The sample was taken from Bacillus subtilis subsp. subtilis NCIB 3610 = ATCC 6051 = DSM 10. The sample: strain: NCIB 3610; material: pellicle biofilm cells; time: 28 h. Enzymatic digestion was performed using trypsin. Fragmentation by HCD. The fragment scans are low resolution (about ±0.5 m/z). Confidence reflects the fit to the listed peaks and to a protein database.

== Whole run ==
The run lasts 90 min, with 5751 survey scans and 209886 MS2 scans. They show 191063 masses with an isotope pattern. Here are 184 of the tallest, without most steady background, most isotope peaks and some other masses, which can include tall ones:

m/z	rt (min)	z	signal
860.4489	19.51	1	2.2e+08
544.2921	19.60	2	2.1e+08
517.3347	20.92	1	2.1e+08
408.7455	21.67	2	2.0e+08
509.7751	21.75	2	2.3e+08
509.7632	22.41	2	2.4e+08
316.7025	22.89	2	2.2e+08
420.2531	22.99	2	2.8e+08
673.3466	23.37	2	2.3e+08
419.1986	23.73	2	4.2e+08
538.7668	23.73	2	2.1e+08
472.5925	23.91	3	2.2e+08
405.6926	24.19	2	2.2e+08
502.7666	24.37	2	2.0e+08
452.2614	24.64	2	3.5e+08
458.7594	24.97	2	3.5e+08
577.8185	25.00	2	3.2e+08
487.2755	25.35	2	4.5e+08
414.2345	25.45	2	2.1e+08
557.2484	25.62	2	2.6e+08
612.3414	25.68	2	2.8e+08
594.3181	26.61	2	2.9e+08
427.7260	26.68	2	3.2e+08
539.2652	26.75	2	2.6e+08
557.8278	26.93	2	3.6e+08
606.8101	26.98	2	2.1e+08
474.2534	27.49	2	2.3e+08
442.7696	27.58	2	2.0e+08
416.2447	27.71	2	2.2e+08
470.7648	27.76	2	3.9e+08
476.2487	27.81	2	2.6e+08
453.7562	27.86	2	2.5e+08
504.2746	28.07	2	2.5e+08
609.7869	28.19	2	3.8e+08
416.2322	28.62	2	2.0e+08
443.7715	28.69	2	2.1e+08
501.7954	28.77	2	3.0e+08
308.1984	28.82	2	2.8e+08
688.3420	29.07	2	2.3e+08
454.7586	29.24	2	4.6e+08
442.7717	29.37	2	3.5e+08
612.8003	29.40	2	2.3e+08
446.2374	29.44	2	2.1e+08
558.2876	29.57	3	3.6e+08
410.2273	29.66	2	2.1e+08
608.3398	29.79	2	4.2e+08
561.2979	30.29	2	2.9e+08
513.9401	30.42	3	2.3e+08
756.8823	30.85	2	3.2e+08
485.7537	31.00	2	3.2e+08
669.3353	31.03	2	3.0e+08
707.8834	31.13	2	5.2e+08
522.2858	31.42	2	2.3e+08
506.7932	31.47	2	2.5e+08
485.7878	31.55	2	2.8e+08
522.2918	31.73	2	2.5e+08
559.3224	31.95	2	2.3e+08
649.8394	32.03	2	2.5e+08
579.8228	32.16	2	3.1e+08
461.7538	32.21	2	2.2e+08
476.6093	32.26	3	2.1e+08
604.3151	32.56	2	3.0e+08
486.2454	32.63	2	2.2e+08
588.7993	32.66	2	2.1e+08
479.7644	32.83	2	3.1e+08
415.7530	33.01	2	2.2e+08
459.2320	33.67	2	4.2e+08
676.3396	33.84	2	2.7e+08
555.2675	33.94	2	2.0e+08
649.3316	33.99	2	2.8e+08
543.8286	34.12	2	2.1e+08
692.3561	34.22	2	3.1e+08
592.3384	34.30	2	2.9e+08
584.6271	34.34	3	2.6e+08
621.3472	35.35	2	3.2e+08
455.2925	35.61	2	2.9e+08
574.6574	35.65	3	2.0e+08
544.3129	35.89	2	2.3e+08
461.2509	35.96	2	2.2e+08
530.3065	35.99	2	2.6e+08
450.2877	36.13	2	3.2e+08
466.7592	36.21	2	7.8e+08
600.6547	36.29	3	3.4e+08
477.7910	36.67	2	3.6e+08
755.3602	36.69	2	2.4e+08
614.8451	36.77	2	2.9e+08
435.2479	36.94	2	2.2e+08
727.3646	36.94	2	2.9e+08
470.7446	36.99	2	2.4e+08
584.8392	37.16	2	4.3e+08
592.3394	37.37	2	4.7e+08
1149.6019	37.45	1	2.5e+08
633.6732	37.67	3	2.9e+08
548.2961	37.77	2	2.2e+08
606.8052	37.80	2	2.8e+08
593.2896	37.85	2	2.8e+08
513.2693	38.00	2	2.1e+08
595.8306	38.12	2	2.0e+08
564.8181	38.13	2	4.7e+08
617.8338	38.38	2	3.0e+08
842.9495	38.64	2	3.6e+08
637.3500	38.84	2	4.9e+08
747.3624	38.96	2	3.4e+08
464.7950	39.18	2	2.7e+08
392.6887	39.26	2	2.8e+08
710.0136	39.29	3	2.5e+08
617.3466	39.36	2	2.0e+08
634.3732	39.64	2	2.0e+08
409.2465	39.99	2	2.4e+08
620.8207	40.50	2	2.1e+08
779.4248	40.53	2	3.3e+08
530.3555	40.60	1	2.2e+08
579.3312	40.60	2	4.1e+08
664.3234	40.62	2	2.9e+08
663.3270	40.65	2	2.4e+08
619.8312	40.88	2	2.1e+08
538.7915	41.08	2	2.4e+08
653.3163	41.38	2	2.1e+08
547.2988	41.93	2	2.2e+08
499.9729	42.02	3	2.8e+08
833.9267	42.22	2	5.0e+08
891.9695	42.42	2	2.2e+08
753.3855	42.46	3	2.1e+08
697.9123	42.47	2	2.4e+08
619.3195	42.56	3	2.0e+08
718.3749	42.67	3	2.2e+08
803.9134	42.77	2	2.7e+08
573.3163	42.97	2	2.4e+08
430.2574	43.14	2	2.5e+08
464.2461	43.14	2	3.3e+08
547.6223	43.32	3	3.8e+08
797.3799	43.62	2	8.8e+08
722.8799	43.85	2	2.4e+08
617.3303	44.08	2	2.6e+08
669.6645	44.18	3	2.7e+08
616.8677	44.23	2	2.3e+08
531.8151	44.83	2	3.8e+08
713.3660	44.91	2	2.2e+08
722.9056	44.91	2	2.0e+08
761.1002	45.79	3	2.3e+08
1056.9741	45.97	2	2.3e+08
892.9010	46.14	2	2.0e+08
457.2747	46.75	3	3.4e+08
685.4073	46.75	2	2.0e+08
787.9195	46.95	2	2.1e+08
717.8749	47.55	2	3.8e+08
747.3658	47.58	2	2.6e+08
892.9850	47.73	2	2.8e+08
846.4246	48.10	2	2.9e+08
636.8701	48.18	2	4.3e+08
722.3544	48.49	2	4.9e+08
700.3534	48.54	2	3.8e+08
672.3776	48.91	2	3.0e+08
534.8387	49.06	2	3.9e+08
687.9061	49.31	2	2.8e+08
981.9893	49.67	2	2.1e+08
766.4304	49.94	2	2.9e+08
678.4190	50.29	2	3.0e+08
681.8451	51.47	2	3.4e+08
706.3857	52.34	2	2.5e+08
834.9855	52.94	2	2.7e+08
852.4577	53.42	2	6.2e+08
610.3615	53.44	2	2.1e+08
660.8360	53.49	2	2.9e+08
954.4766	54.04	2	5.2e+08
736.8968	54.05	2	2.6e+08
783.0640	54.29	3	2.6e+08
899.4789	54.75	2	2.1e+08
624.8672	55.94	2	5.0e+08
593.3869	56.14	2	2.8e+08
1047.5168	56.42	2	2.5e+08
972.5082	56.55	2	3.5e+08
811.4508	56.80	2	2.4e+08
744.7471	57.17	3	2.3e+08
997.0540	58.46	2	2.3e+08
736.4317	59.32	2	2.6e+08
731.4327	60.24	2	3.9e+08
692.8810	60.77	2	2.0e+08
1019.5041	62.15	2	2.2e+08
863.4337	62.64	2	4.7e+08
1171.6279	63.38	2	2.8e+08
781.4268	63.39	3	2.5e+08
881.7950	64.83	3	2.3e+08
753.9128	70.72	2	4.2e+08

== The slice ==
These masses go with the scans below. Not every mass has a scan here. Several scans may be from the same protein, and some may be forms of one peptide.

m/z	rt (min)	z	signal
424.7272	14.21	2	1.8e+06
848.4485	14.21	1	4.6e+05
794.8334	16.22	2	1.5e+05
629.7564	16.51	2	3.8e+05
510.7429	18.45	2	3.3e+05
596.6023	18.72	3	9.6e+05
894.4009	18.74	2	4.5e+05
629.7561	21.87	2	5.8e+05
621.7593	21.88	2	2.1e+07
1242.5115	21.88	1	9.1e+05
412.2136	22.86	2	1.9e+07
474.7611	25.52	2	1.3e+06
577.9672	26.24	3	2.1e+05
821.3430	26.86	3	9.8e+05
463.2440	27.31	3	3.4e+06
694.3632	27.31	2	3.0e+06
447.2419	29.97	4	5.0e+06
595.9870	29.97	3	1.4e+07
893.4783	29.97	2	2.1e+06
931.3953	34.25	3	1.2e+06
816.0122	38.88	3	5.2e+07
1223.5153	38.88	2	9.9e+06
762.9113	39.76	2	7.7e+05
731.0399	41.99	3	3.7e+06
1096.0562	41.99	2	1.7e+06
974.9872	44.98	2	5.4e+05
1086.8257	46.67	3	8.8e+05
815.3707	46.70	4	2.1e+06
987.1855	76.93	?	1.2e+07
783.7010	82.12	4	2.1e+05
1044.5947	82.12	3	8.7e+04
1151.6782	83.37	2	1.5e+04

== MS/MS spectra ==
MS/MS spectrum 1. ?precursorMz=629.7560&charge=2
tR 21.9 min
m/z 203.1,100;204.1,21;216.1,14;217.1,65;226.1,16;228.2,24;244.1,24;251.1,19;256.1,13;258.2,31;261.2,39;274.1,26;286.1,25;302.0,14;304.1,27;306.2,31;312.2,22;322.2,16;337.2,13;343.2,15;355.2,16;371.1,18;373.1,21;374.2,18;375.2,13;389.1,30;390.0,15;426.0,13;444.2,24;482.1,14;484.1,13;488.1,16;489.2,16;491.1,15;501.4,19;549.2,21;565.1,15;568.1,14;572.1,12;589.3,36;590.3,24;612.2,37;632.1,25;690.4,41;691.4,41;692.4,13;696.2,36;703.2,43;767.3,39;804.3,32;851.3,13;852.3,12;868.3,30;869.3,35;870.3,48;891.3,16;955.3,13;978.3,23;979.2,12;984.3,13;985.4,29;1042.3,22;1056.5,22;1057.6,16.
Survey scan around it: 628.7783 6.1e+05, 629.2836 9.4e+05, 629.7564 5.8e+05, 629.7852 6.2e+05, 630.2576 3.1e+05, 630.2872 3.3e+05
Annotation:
y2 306.2
y4 549.2
y5 696.2
y6 767.3
y7 868.3
y8 955.3
y9 1042.3
b2 217.1
b3 304.1
b3-H2O 286.1
b4-H2O 373.1
Top candidate: TDSSTAM(+15.99)QDMR
Assignment confidence: 65%
Other possibilities: TDSSTAMQDM(+15.99)R 35%
Positional isomers that this scan does not fully resolve.
Source protein: Uncharacterized protein YtxH (ytxH, P40780)

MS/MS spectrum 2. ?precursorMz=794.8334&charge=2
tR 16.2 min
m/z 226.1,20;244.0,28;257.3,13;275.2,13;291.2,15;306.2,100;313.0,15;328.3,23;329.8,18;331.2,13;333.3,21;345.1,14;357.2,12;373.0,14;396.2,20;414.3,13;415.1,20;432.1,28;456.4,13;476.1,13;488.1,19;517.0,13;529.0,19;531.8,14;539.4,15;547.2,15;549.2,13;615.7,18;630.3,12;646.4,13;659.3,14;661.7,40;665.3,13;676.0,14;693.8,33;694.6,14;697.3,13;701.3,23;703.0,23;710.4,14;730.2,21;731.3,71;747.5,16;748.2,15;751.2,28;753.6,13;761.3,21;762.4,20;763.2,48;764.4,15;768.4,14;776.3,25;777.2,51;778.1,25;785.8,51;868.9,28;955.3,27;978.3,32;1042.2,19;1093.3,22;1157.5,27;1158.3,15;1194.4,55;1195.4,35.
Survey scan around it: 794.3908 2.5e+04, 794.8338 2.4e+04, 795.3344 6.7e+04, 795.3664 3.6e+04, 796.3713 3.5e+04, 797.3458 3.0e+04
Annotation:
y2 306.2
y4 549.2
y8 955.3
y10 1157.5
y12²⁺ 693.8
b3 331.2
b4 432.1
b5 547.2
b4-H2O 414.3
b4-NH3 415.1
precursor-H2O²⁺ 785.8
y10 M+1 1158.3
Top candidate: SDKTDSSTAM(+15.99)QDMR
Assignment confidence: 99%
Source protein: Uncharacterized protein YtxH (ytxH, P40780)

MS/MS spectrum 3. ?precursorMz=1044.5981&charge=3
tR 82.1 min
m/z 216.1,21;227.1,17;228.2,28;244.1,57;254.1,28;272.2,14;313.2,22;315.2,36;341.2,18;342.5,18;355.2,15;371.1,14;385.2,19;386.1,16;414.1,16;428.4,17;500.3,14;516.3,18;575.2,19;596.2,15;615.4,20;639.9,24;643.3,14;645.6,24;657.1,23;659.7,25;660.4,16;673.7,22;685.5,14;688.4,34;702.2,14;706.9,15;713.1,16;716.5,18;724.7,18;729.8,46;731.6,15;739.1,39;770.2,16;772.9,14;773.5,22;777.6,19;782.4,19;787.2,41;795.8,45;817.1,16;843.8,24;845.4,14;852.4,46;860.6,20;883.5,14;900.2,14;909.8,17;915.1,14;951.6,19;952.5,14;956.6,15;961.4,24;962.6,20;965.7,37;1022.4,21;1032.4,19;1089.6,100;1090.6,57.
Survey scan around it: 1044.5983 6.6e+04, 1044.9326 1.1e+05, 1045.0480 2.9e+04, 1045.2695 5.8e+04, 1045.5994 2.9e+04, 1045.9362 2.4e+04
Annotation:
y2 244.1
y3 315.2
y4 428.4
y5 575.2
y6 688.4
y9 961.4
y10 1032.4
y11 1089.6
b2 216.1
b6 615.4
b7 702.2
b14²⁺ 739.1
b15²⁺ 795.8
b16²⁺ 852.4
b19²⁺ 965.7
b4-NH3 371.1
b19-H2O²⁺ 956.6
y11 M+1 1090.6
Top candidate: SKDGINSKDFLIGTLIGGIIGATTALFLAPK
Assignment confidence: 99%
Source protein: Uncharacterized protein YtxH (ytxH, P40780)

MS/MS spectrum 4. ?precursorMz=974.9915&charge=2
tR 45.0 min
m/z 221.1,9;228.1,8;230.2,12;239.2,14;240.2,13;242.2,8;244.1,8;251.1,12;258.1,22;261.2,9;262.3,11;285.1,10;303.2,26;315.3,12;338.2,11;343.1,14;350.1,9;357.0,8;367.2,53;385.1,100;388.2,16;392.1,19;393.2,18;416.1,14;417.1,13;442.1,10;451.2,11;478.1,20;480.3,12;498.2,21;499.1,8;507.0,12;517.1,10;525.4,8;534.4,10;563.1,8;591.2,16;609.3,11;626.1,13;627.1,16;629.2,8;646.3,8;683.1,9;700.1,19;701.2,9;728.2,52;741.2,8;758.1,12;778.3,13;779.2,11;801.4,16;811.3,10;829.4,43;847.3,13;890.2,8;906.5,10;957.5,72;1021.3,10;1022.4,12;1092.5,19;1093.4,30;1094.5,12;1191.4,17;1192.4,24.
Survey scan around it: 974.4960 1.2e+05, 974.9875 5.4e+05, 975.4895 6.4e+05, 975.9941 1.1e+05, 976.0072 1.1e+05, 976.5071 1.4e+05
Annotation:
y2 262.3
y7 778.3
y8 906.5
y9 1021.3
y10 1092.5
y11 1191.4
b3 303.2
b4 416.1
b5 517.1
y2-H2O 244.1
b3-H2O 285.1
b7-NH3 741.2
a4 388.2
a8 829.4
Top candidate: TSNITQLVADQSGQIMN(+0.98)K
Assignment confidence: 40%
Other possibilities: TSNITQLVADQSGQ(+0.98)IMNK 40%; none of these 20%
Positional isomers that this scan does not fully resolve.
Source protein: Uncharacterized protein YtxH (ytxH, P40780), if the peptide is right

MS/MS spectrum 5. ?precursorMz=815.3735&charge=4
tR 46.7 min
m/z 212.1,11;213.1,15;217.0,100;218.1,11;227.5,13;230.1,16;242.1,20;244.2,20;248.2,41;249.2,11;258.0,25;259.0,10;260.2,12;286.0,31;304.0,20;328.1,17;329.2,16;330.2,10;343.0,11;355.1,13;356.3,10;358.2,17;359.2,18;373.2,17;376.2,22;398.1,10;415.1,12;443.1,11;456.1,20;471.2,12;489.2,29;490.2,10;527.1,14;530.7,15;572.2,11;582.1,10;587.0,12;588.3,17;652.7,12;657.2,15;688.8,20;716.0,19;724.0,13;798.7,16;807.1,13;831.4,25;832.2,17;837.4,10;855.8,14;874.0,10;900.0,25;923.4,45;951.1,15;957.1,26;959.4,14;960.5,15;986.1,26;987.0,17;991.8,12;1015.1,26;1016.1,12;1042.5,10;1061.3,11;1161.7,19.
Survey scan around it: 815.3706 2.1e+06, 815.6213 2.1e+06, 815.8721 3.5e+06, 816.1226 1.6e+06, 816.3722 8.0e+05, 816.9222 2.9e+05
Annotation:
y2 248.2
y3 376.2
y4 489.2
y5 588.3
y7 831.4
y8 959.4
y13²⁺ 724.0
y20²⁺ 1161.7
y24³⁺ 923.4
b2 217.0
b3 304.0
y4-H2O 471.2
y9-H2O 1042.5
b3-H2O 286.0
y3-NH3 or y6²⁺ 359.2
y4 M+1 490.2
y7 M+1 832.2
Top candidate: TDSSTAMQDMREEAMQAADETKDQVLQTK
Assignment confidence: 99%
Source protein: Uncharacterized protein YtxH (ytxH, P40780)

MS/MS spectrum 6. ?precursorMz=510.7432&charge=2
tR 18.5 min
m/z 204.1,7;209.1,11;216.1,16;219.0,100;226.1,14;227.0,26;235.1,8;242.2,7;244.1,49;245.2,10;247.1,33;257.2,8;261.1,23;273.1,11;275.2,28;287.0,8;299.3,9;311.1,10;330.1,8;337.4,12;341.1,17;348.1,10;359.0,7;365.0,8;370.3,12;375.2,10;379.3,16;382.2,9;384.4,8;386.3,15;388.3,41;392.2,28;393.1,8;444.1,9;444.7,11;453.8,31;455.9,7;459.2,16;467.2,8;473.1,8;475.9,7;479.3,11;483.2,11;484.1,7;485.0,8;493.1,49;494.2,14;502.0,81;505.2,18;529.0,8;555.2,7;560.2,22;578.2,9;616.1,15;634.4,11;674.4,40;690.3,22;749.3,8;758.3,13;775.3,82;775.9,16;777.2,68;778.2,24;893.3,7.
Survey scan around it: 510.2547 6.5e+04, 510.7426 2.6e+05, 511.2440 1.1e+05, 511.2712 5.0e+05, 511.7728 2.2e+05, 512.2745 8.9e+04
Annotation:
y2 261.1
y3 392.2
y4 505.2
y6 690.3
y7 777.2
b2 244.1
b4 388.3
y3-NH3 375.2
b2-H2O 226.1
b2-NH3 227.0
a2 216.1
precursor-H2O²⁺ 502.0
y3 M+1 393.1
y7 M+1 778.2
Top candidate: DQSGQIMNK
Assignment confidence: 99%
Source protein: Uncharacterized protein YtxH (ytxH, P40780)

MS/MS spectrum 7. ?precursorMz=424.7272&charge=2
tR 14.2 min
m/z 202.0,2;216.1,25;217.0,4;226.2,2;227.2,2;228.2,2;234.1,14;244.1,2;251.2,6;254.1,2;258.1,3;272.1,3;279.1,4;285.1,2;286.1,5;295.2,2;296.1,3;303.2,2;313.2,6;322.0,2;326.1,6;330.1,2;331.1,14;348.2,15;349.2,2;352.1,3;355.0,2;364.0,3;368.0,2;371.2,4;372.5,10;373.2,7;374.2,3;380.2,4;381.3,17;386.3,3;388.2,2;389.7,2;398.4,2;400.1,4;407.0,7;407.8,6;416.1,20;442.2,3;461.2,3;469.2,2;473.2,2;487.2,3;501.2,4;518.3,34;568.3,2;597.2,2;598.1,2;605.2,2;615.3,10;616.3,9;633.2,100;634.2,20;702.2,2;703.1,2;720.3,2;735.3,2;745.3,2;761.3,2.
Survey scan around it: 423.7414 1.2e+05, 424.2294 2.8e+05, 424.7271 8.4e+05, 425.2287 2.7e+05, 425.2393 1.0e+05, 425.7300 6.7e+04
Annotation:
y2 234.1
y3 348.2
y4 461.2
y5 518.3
y6 633.2
y7²⁺ 381.3
b2 216.1
b3 331.1
b4 388.2
b6 615.3
b3-H2O 313.2
b4-NH3 371.2
b6-H2O 597.2
y6 M+1 634.2
Top candidate: SKDGINSK
Assignment confidence: 99%
Source protein: Uncharacterized protein YtxH (ytxH, P40780)

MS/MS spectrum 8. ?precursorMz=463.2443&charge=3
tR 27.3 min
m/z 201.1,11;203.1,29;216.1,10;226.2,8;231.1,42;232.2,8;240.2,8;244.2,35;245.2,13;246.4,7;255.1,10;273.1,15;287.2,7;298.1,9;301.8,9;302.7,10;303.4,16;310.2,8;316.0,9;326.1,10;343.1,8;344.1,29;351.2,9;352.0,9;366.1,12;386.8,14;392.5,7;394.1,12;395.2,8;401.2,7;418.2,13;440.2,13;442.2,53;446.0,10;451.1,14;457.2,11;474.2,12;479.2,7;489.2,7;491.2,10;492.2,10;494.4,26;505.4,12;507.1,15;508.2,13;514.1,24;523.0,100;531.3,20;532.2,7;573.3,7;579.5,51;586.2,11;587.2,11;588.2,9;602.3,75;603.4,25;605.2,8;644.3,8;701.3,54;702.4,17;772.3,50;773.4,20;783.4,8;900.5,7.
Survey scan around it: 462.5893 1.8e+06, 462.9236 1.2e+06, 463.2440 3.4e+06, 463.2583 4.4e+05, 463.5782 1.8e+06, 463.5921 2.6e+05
Annotation:
y3 418.2
y4 531.3
y5 602.3
y5²⁺ 301.8
y6 701.3
y6²⁺ 351.2
y7 772.3
y8 900.5
y9²⁺ 494.4
y10²⁺ 523.0
y11²⁺ 579.5
b2 231.1
b3 344.1
b8²⁺ 394.1
a2 203.1
a3 316.0
y7²⁺ or y11³⁺ 386.8
y4 M+1 532.2
y5 M+1 603.4
y6 M+1 702.4
y7 M+1 773.4
Top candidate: DDLGSQAVALRDK
Assignment confidence: 99%
Source protein: Uncharacterized protein YtxH (ytxH, P40780)

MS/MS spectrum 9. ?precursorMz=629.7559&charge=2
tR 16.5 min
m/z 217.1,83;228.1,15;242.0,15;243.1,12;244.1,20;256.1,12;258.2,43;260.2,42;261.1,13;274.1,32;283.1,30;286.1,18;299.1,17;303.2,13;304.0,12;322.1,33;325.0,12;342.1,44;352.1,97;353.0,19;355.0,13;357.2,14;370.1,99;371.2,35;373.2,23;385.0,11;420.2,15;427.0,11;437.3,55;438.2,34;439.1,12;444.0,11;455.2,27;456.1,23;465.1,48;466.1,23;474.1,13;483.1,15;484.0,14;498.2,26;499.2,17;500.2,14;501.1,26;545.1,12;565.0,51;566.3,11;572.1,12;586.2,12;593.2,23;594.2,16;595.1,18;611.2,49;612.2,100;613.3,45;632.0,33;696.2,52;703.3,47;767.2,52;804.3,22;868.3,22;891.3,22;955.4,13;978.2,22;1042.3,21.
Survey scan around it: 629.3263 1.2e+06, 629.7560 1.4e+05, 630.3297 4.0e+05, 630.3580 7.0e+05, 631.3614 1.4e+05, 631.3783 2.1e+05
Annotation:
y2 322.1
y3 437.3
y4 565.0
y5 696.2
y6 767.2
y7 868.3
y8 955.4
y9 1042.3
b2 217.1
b3-H2O 286.1
b4-H2O 373.2
b5-H2O 474.1
b6-H2O 545.1
b8-H2O 804.3
Top candidate: TDSSTAMQDM(+15.99)R
Assignment confidence: 99%
Source protein: Uncharacterized protein YtxH (ytxH, P40780)

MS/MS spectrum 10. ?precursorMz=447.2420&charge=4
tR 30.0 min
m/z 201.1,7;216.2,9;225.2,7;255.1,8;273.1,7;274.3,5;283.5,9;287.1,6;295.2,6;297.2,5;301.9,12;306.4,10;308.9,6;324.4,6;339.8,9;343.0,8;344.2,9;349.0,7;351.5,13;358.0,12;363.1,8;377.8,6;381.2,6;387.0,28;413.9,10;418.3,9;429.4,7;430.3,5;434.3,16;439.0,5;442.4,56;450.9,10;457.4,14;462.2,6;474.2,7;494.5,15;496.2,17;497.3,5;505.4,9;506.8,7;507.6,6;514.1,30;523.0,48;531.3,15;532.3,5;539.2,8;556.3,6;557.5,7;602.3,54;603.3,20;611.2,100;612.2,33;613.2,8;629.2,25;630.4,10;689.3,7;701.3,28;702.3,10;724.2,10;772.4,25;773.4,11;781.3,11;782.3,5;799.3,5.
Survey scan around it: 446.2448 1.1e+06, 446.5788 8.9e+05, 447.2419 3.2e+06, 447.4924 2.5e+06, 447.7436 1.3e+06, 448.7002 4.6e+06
Against scan 8, this peptide measures about 398.23 Da heavier. Shared peaks include scan 8's y3, y4, y5, y6, y7, y9²⁺ and y10²⁺. Moved by the same mass: scan 8's b2 to 629.2 (b5 here).
Annotation:
y3 418.3
y4 531.3
y5 602.3
y6 701.3
y7 772.4
y8²⁺ 450.9
y9²⁺ 494.5
y10²⁺ 523.0
b5 629.2
b7 799.3
b3-H2O 381.2
b4-H2O 496.2
b5-H2O 611.2
b7-H2O 781.3
b4-H2O M+1 497.3
y4 M+1 532.3
y5 M+1 603.3
b5-H2O M+1 612.2
b5 M+1 630.4
y6 M+1 702.3
y7 M+1 773.4
Top candidate: ELRDDLGSQAVALRDK
Assignment confidence: 99%
Source protein: Uncharacterized protein YtxH (ytxH, P40780)

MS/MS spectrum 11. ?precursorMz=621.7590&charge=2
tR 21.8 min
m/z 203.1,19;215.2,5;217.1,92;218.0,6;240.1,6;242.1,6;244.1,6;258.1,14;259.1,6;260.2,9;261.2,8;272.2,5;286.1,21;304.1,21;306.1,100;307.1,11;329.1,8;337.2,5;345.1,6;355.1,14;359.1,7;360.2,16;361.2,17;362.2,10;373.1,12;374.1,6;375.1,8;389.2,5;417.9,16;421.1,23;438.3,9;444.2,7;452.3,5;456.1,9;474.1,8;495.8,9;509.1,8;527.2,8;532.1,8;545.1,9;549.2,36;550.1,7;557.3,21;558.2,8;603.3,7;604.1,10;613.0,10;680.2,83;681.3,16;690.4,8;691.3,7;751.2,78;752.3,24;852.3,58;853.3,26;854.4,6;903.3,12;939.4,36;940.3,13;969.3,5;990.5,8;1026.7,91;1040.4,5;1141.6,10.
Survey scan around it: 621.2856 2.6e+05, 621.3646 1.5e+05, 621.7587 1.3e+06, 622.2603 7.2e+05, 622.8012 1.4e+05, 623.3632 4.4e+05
Relative to scan 9, the neutral mass is about 15.99 Da lighter. Shared peaks include scan 9's b2. Shifted by that mass: scan 9's y2 to 306.1, y3 to 421.1, y4 to 549.2, y5 to 680.2, y6 to 751.2.
Annotation:
y2 306.1
y3 421.1
y4 549.2
y5 680.2
y6 751.2
y7 852.3
y8 939.4
b2 217.1
b3 304.1
y4-NH3 532.1
b3-H2O 286.1
b4-H2O 373.1
b5-H2O 474.1
a10 1040.4
precursor-H2O²⁺ 613.0
y4 M+1 550.1
y5 M+1 681.3
y6 M+1 752.3
y7 M+1 853.3
y8 M+1 940.3
Top candidate: TDSSTAMQDMR
Assignment confidence: 99%
Source protein: Uncharacterized protein YtxH (ytxH, P40780)

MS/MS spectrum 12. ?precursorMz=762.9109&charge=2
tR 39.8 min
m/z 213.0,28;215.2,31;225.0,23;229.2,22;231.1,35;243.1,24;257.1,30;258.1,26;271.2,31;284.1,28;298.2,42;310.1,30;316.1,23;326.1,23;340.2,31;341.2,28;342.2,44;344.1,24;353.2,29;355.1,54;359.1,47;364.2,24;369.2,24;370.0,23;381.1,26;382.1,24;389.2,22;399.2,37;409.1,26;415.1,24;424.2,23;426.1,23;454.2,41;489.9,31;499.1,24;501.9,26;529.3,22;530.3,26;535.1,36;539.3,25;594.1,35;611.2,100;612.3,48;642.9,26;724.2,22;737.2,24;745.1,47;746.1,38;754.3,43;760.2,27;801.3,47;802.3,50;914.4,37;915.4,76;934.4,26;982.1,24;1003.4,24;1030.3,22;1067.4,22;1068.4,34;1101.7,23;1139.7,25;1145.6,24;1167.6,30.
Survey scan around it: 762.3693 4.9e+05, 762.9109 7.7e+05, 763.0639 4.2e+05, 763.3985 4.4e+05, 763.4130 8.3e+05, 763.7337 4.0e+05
Annotation:
y3 359.1
y5 529.3
y8 801.3
y9 914.4
b2 243.1
b3 399.2
b5 611.2
b6 724.2
b10 1067.4
b2-H2O 225.0
b3-H2O 381.1
b5-NH3 594.1
a2 215.2
b5 M+1 612.3
Top candidate: ELRD(-18.01)DLGSQAVALR
Assignment confidence: 35%
Other possibilities: ELRDD(-18.01)LGSQAVALR 35%; E(-18.01)LRDDLGSQAVALR 15%
Positional isomers that this scan does not fully resolve.
Source protein: Uncharacterized protein YtxH (ytxH, P40780)

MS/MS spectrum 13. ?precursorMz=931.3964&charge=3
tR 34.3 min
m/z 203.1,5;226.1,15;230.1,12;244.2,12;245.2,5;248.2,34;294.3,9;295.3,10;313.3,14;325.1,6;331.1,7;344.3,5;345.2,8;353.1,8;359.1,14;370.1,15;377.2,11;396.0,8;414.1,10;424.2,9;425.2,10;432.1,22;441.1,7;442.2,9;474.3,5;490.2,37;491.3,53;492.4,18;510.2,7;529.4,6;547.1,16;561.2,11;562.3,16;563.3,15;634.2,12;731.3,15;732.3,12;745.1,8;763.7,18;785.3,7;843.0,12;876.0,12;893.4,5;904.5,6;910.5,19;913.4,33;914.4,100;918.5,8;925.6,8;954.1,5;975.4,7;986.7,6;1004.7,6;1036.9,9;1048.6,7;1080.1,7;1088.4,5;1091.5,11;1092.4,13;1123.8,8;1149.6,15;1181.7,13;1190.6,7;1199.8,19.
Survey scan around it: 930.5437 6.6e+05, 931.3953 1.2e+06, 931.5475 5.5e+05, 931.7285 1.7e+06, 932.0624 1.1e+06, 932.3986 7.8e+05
Annotation:
y2 248.2
y3 377.2
y5 563.3
y13²⁺ 763.7
y18²⁺ 1036.9
y20²⁺ 1123.8
b2 203.1
b3 331.1
b4 432.1
b5 547.1
b16²⁺ 914.4
y2-H2O 230.1
y3-H2O 359.1
y15-H2O²⁺ 876.0
b4-H2O 414.1
y6 or b6 634.2
precursor-H2O³⁺ 925.6
Top candidate: SDKTDSSTAMQDM(+15.99)REEAMQAADETK
Assignment confidence: 45%
Other possibilities: SDKTDSSTAMQDMREEAM(+15.99)QAADETK 35%; SDKTDSSTAM(+15.99)QDMREEAMQAADETK 20%
Positional isomers that this scan does not fully resolve.
Source protein: Uncharacterized protein YtxH (ytxH, P40780)

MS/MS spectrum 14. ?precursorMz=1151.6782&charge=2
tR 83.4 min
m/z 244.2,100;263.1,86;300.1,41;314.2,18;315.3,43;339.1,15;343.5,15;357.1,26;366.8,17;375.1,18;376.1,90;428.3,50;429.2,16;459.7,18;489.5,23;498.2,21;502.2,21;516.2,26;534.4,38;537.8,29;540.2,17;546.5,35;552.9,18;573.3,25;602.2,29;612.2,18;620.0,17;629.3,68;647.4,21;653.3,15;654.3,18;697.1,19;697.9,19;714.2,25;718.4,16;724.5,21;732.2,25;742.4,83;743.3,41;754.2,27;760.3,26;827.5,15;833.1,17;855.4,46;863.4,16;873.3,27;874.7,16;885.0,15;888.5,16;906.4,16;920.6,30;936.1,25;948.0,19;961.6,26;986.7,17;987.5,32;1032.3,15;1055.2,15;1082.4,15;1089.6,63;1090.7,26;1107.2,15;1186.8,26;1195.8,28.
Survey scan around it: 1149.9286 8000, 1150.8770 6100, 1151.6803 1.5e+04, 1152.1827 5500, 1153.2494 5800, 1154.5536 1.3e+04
Compared with scan 3, the neutral mass is about 829.43 Da lighter. The peaks in common include that scan's y2, y3, y4, y9 and y11.
Annotation:
y2 244.2
y3 315.3
y4 428.3
y9 961.6
y11 1089.6
b2 263.1
b3 376.1
b5 546.5
b6 647.4
b10 987.5
b6-H2O 629.3
b7-H2O 742.4
b8-H2O 855.4
b12-H2O 1195.8
y4 M+1 429.2
b7-H2O M+1 743.3
y11 M+1 1090.7
Top candidate: DFLIGTLIGGIIGATTALFLAPK
Assignment confidence: 99%
Source protein: Uncharacterized protein YtxH (ytxH, P40780)

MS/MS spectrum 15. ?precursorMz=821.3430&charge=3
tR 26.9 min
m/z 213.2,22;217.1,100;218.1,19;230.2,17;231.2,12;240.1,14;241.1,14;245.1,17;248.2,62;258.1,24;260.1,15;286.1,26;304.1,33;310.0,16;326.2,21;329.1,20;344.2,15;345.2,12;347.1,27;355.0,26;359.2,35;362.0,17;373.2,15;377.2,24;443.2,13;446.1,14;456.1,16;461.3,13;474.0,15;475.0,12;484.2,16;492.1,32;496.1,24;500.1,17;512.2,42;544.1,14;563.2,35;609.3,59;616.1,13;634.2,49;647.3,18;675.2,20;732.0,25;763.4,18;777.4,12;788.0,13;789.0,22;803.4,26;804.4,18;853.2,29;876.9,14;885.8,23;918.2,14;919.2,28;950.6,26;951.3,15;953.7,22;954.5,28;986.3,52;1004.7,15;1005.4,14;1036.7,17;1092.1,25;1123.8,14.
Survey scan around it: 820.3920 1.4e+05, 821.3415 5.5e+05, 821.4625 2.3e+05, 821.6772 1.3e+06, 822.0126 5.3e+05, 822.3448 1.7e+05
Relative to scan 5, the neutral mass is about 796.46 Da lighter. Shared peaks include that scan's b2, b3 and y2. Moved by the same mass, divided by the ion's charge: that scan's y20²⁺ to 763.4 (y13²⁺ here).
Annotation:
y2 248.2
y3 377.2
y6 634.2
y13²⁺ 763.4
y18²⁺ 1036.7
y20²⁺ 1123.8
b2 217.1
b3 304.1
b14²⁺ 777.4
b3-H2O 286.1
y4 or b5 492.1
b6 or y5 563.2
y16²⁺ or b17²⁺ 950.6
y17²⁺ or b18²⁺ 986.3
Top candidate: TDSSTAMQDMREEAM(+15.99)QAADETK
Assignment confidence: 80%
Other possibilities: TDSSTAMQDM(+15.99)REEAMQAADETK 10%; TDSSTAM(+15.99)QDMREEAMQAADETK 10%
Positional isomers that this scan does not fully resolve.
Source protein: Uncharacterized protein YtxH (ytxH, P40780)

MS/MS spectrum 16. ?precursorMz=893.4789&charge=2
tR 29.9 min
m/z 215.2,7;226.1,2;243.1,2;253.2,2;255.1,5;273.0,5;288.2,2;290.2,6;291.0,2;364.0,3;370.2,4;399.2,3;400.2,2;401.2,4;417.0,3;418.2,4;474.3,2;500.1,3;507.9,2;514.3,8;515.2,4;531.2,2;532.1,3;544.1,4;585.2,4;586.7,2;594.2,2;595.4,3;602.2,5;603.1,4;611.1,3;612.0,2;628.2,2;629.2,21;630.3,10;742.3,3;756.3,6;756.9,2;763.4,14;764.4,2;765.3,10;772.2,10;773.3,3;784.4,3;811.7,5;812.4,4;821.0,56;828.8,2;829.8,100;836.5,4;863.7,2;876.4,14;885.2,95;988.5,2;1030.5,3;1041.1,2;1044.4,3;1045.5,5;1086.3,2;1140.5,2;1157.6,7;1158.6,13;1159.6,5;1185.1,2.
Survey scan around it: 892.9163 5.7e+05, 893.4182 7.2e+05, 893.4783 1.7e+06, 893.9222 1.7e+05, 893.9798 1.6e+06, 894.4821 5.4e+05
Same neutral mass as scan 10, in a different charge state and at about the same time. Shared peaks include scan 10's b5, y3, y4 and y5.
Annotation:
y3 418.2
y4 531.2
y5 602.2
y10 1044.4
y11 1157.6
b2 243.1
b3 399.2
b4 514.3
b5 629.2
b6 742.3
y3-NH3 401.2
a2 215.2
y14-H2O²⁺ or b14²⁺ 763.4
b5 M+1 630.3
Top candidate: ELRDDLGSQAVALRDK
Assignment confidence: 99%
Source protein: Uncharacterized protein YtxH (ytxH, P40780)

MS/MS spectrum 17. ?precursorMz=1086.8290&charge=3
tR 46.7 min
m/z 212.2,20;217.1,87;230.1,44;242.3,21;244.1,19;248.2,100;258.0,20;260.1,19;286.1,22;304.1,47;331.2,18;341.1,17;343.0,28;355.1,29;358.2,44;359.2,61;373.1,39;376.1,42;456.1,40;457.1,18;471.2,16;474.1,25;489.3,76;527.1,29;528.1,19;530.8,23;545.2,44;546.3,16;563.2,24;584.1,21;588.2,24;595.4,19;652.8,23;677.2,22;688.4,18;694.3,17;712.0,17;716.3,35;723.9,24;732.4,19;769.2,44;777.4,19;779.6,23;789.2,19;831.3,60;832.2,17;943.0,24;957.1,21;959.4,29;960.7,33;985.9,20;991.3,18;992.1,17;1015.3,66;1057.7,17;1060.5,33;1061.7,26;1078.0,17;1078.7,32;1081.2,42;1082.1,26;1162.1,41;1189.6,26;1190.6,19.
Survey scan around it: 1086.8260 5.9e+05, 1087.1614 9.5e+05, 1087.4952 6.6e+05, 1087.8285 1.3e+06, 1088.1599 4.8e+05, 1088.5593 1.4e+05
The same neutral mass as scan 5, at another charge and at about the same time. Shared peaks include scan 5's b3, y2, y3, y4, y5, y7, y8 and y13²⁺.
Annotation:
y2 248.2
y3 376.1
y4 489.3
y5 588.2
y6 716.3
y7 831.3
y8 959.4
y9 1060.5
y9²⁺ 530.8
y10 1189.6
y10²⁺ 595.4
y11²⁺ 652.8
y12²⁺ 688.4
y13²⁺ 723.9
y26³⁺ 985.9
b2 217.1
b3 304.1
b6 563.2
b7 694.3
b14²⁺ 777.4
y4-H2O 471.2
b3-H2O 286.1
b4-H2O 373.1
b5-H2O 474.1
y7 M+1 832.2
y10 M+1 1190.6
Top candidate: TDSSTAMQDMREEAMQAADETKDQVLQTK
Assignment confidence: 99%
Source protein: Uncharacterized protein YtxH (ytxH, P40780)

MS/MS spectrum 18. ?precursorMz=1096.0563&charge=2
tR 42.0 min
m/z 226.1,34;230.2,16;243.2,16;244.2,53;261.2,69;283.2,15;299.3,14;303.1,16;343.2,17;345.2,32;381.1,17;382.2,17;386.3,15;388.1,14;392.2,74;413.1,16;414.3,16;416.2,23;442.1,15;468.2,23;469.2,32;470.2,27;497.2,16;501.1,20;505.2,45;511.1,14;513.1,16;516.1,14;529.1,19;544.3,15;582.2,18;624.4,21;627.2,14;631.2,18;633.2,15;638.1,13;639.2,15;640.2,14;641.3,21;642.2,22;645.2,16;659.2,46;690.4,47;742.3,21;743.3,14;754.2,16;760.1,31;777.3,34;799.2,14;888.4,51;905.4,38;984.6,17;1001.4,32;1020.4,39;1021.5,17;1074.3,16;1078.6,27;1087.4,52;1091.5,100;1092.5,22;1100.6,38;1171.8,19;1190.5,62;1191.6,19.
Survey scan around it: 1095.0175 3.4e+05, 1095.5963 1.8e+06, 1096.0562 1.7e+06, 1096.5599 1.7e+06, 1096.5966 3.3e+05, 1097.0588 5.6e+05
Compared with scan 6, the neutral mass is about 1170.63 Da heavier. Shared peaks include scan 6's y2, y3, y4, y6 and y7.
Annotation:
y2 261.2
y3 392.2
y4 505.2
y5 633.2
y6 690.4
y7 777.3
y8 905.4
y9 1020.4
y10 1091.5
y11 1190.5
b2 244.2
b3 345.2
b6 659.2
b8 888.4
b9 1001.4
b10 1100.6
y2-H2O 243.2
b2-H2O 226.1
b5-NH3 529.1
b6-H2O 641.3
b6-NH3 642.2
b7-H2O 742.3
a6 631.2
y9 M+1 1021.5
y10 M+1 1092.5
y11 M+1 1191.6
Top candidate: DKTSNITQLVADQSGQIMNK
Assignment confidence: 99%
Source protein: Uncharacterized protein YtxH (ytxH, P40780)

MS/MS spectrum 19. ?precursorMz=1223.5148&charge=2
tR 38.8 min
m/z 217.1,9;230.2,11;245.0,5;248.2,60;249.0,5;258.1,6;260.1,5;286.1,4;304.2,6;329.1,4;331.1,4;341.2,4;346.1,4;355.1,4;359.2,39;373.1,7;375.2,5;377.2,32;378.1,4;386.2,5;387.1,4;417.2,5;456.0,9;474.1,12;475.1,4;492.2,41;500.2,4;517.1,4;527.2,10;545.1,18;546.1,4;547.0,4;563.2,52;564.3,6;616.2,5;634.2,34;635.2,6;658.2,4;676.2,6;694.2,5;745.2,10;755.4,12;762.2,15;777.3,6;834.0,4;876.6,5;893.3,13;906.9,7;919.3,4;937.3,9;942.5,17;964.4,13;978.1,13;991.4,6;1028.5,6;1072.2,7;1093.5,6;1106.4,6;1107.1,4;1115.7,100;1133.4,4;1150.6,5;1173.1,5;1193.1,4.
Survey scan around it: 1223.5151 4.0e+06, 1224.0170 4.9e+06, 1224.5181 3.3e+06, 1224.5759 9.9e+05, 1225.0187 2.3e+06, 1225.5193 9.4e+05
Compared with scan 5, the neutral mass is about 812.45 Da lighter. Shared peaks include scan 5's b2, b3 and y2. Shifted by that mass, divided by the ion's charge: that scan's y20²⁺ to 755.4 (y13²⁺ here).
Annotation:
y2 248.2
y3 377.2
y6 634.2
y7 762.2
y8 893.3
y9 964.4
y10 1093.5
y13²⁺ 755.4
y18²⁺ 1028.5
y20²⁺ 1115.7
b2 217.1
b3 304.2
b7 694.2
b9 937.3
y3-H2O 359.2
y6-H2O 616.2
y7-NH3 745.2
b3-H2O 286.1
b4-H2O 373.1
b6-H2O 545.1
b7-H2O 676.2
b9-H2O 919.3
b5-H2O or y4-H2O 474.1
y4 or b5 492.2
y5 or b6 563.2
y16²⁺ or b17²⁺ 942.5
y17²⁺ or b18²⁺ 978.1
y3 M+1 378.1
b6-H2O M+1 546.1
y6 M+1 635.2
Top candidate: TDSSTAMQDMREEAMQAADETK
Assignment confidence: 99%
Source protein: Uncharacterized protein YtxH (ytxH, P40780)

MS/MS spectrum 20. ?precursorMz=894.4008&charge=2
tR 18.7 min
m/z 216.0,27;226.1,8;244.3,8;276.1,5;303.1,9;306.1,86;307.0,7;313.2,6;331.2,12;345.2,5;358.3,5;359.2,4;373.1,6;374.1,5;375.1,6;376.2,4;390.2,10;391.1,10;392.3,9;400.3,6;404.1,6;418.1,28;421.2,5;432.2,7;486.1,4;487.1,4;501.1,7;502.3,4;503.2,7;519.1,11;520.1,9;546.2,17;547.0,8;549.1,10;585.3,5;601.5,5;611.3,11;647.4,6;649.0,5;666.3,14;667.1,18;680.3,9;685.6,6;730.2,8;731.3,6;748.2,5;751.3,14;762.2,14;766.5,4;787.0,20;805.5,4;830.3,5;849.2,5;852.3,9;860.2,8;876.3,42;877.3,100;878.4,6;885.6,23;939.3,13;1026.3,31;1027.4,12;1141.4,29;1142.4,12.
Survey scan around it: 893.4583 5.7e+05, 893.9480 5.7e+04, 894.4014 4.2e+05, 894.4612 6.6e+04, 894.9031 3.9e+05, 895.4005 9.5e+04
Relative to scan 11, this peptide measures about 545.28 Da heavier. Recurring here: that scan's y2, y3, y4, y5, y6, y7 and y8. Shifted by that mass: scan 11's b2 to 762.2 (b7 here), b3 to 849.2 (b8 here).
Annotation:
y2 306.1
y3 421.2
y4 549.1
y5 680.3
y6 751.3
y7 852.3
y8 939.3
y9 1026.3
y10 1141.4
y14²⁺ 787.0
b2 216.0
b3 303.1
b4 418.1
b5 546.2
b6 647.4
b7 762.2
b8 849.2
y3-NH3 404.1
a4 390.2
precursor-H2O²⁺ 885.6
b5 M+1 547.0
y9 M+1 1027.4
y10 M+1 1142.4
Top candidate: SKSDKTDSSTAMQDMR
Assignment confidence: 99%
Source protein: Uncharacterized protein YtxH (ytxH, P40780)

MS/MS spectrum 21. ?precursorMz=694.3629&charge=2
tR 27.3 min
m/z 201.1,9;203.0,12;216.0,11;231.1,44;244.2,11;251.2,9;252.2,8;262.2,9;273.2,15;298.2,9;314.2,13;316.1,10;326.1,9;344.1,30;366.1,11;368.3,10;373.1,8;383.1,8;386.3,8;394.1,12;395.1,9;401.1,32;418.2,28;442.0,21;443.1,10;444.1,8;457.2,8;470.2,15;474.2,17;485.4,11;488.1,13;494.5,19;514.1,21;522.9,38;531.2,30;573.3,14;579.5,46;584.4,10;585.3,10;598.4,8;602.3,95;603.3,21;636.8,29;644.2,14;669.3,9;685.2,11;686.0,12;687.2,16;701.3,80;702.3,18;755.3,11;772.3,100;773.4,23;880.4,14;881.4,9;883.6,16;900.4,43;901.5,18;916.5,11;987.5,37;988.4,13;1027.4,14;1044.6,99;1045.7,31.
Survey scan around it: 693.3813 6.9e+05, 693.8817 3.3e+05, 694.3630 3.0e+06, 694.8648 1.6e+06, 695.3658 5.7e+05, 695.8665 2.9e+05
The same neutral mass as scan 8, in a different charge state and at about the same time. The peaks in common include scan 8's y4, y5, y6, y7, y8, y9²⁺, y10²⁺ and y11²⁺.
Annotation:
y2 262.2
y3 418.2
y4 531.2
y5 602.3
y6 701.3
y7 772.3
y8 900.4
y9 987.5
y9²⁺ 494.5
y10 1044.6
y10²⁺ 522.9
y11²⁺ 579.5
y12²⁺ 636.8
b2 231.1
b3 344.1
b4 401.1
b5 488.1
b7 687.2
b3-H2O 326.1
b4-H2O 383.1
b5-H2O 470.2
b6-H2O 598.4
b7-H2O 669.3
a2 203.0
a3 316.1
a4 373.1
precursor-H2O²⁺ 685.2
y5 M+1 603.3
y6 M+1 702.3
y7 M+1 773.4
y8 M+1 901.5
y9 M+1 988.4
y10 M+1 1045.7
Top candidate: DDLGSQAVALRDK
Assignment confidence: 99%
Source protein: Uncharacterized protein YtxH (ytxH, P40780)

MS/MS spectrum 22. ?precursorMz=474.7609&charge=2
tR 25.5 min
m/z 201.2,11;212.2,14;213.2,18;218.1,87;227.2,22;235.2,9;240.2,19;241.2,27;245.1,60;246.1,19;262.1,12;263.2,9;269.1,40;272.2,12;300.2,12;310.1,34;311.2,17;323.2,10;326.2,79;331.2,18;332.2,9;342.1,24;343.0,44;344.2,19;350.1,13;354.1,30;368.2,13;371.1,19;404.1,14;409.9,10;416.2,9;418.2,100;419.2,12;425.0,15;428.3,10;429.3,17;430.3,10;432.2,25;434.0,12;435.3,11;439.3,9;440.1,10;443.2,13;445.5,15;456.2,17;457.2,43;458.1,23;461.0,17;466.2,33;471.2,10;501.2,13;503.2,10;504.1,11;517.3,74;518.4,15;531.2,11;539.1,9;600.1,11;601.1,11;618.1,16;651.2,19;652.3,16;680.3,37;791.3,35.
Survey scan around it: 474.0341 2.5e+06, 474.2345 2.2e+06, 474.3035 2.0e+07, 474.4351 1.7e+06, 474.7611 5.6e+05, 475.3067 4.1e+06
Annotation:
y2 218.1
y3 331.2
y4 418.2
y5 517.3
y6 680.3
b3 269.1
b4 432.2
b5 531.2
a3 241.2
precursor-H2O²⁺ 466.2
y4 M+1 419.2
y5 M+1 518.4
Top candidate: GT(-18.01)QYVSIAK
Assignment confidence: 85%
Other possibilities: none of these 15%
Source protein: Uncharacterized protein YtxH (ytxH, P40780)

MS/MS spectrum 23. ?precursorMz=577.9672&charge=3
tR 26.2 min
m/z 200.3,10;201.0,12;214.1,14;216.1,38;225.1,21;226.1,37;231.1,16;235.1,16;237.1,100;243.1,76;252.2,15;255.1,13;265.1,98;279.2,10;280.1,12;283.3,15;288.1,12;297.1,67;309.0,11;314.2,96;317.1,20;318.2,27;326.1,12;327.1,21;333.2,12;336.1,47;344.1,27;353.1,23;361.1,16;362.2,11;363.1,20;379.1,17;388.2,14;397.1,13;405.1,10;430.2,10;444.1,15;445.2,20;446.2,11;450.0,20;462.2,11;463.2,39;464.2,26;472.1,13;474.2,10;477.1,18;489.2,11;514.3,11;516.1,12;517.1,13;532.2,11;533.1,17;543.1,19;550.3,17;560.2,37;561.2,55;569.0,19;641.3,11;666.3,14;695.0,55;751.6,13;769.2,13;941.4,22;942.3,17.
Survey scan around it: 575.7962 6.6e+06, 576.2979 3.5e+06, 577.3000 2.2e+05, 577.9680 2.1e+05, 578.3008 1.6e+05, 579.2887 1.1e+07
Relative to scan 21, the neutral mass is about 344.17 Da heavier. Recurring here: scan 21's b2 and b3. Moved by the same mass, divided by the ion's charge: scan 21's y9²⁺ to 666.3 (y12²⁺ here), y10²⁺ to 695.0 (y13²⁺ here), y11²⁺ to 751.6 (y14²⁺ here).
Annotation:
y3 363.1
y12²⁺ 666.3
y13²⁺ 695.0
y14²⁺ 751.6
b2 231.1
b3 344.1
b3-H2O 326.1
y4-NH3 or y8²⁺ 474.2
Top candidate: DDLGSQAVALRDKTDK
Assignment confidence: 90%
Source protein: Uncharacterized protein YtxH (ytxH, P40780)

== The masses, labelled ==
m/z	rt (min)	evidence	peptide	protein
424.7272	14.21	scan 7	SKDGINSK	ytxH
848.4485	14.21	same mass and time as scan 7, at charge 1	SKDGINSK	ytxH
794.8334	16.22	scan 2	SDKTDSSTAM(+15.99)QDMR	ytxH
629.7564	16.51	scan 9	TDSSTAMQDM(+15.99)R	ytxH
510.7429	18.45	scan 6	DQSGQIMNK	ytxH
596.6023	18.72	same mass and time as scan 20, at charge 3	SKSDKTDSSTAMQDMR	ytxH
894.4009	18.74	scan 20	SKSDKTDSSTAMQDMR	ytxH
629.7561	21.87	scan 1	TDSSTAM(+15.99)QDMR (site uncertain)	ytxH
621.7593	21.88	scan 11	TDSSTAMQDMR	ytxH
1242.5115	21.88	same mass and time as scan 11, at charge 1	TDSSTAMQDMR	ytxH
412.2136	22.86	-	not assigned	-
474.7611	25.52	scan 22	GT(-18.01)QYVSIAK	ytxH
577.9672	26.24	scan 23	DDLGSQAVALRDKTDK	ytxH
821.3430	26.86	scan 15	TDSSTAMQDMREEAM(+15.99)QAADETK (site uncertain)	ytxH
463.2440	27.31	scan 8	DDLGSQAVALRDK	ytxH
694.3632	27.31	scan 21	DDLGSQAVALRDK	ytxH
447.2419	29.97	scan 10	ELRDDLGSQAVALRDK	ytxH
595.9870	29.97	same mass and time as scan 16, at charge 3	ELRDDLGSQAVALRDK	ytxH
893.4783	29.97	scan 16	ELRDDLGSQAVALRDK	ytxH
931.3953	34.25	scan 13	SDKTDSSTAMQDM(+15.99)REEAMQAADETK (site uncertain)	ytxH
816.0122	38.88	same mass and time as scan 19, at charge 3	TDSSTAMQDMREEAMQAADETK	ytxH
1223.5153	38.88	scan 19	TDSSTAMQDMREEAMQAADETK	ytxH
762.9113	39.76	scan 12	ELRD(-18.01)DLGSQAVALR (site uncertain)	ytxH
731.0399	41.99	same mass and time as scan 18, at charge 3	DKTSNITQLVADQSGQIMNK	ytxH
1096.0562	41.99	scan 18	DKTSNITQLVADQSGQIMNK	ytxH
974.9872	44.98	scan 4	TSNITQLVADQSGQIMN(+0.98)K (only a guess)	ytxH, if the peptide is right
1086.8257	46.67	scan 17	TDSSTAMQDMREEAMQAADETKDQVLQTK	ytxH
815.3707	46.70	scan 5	TDSSTAMQDMREEAMQAADETKDQVLQTK	ytxH
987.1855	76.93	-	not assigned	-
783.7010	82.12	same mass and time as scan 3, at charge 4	SKDGINSKDFLIGTLIGGIIGATTALFLAPK	ytxH
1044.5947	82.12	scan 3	SKDGINSKDFLIGTLIGGIIGATTALFLAPK	ytxH
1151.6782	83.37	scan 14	DFLIGTLIGGIIGATTALFLAPK	ytxH

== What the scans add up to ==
- Scans 1, 2, 3, 5, 6, 7, 8, 9, 10, 11, 12, 13, 14, 15, 16, 17, 18, 19, 20, 21, 22 and 23: 16 peptides of Uncharacterized protein YtxH (ytxH, P40780). These scans cover residues 2-32, 36-54, 63-91 and 99-132 of its 151 residues. Scan 4 may belong here too.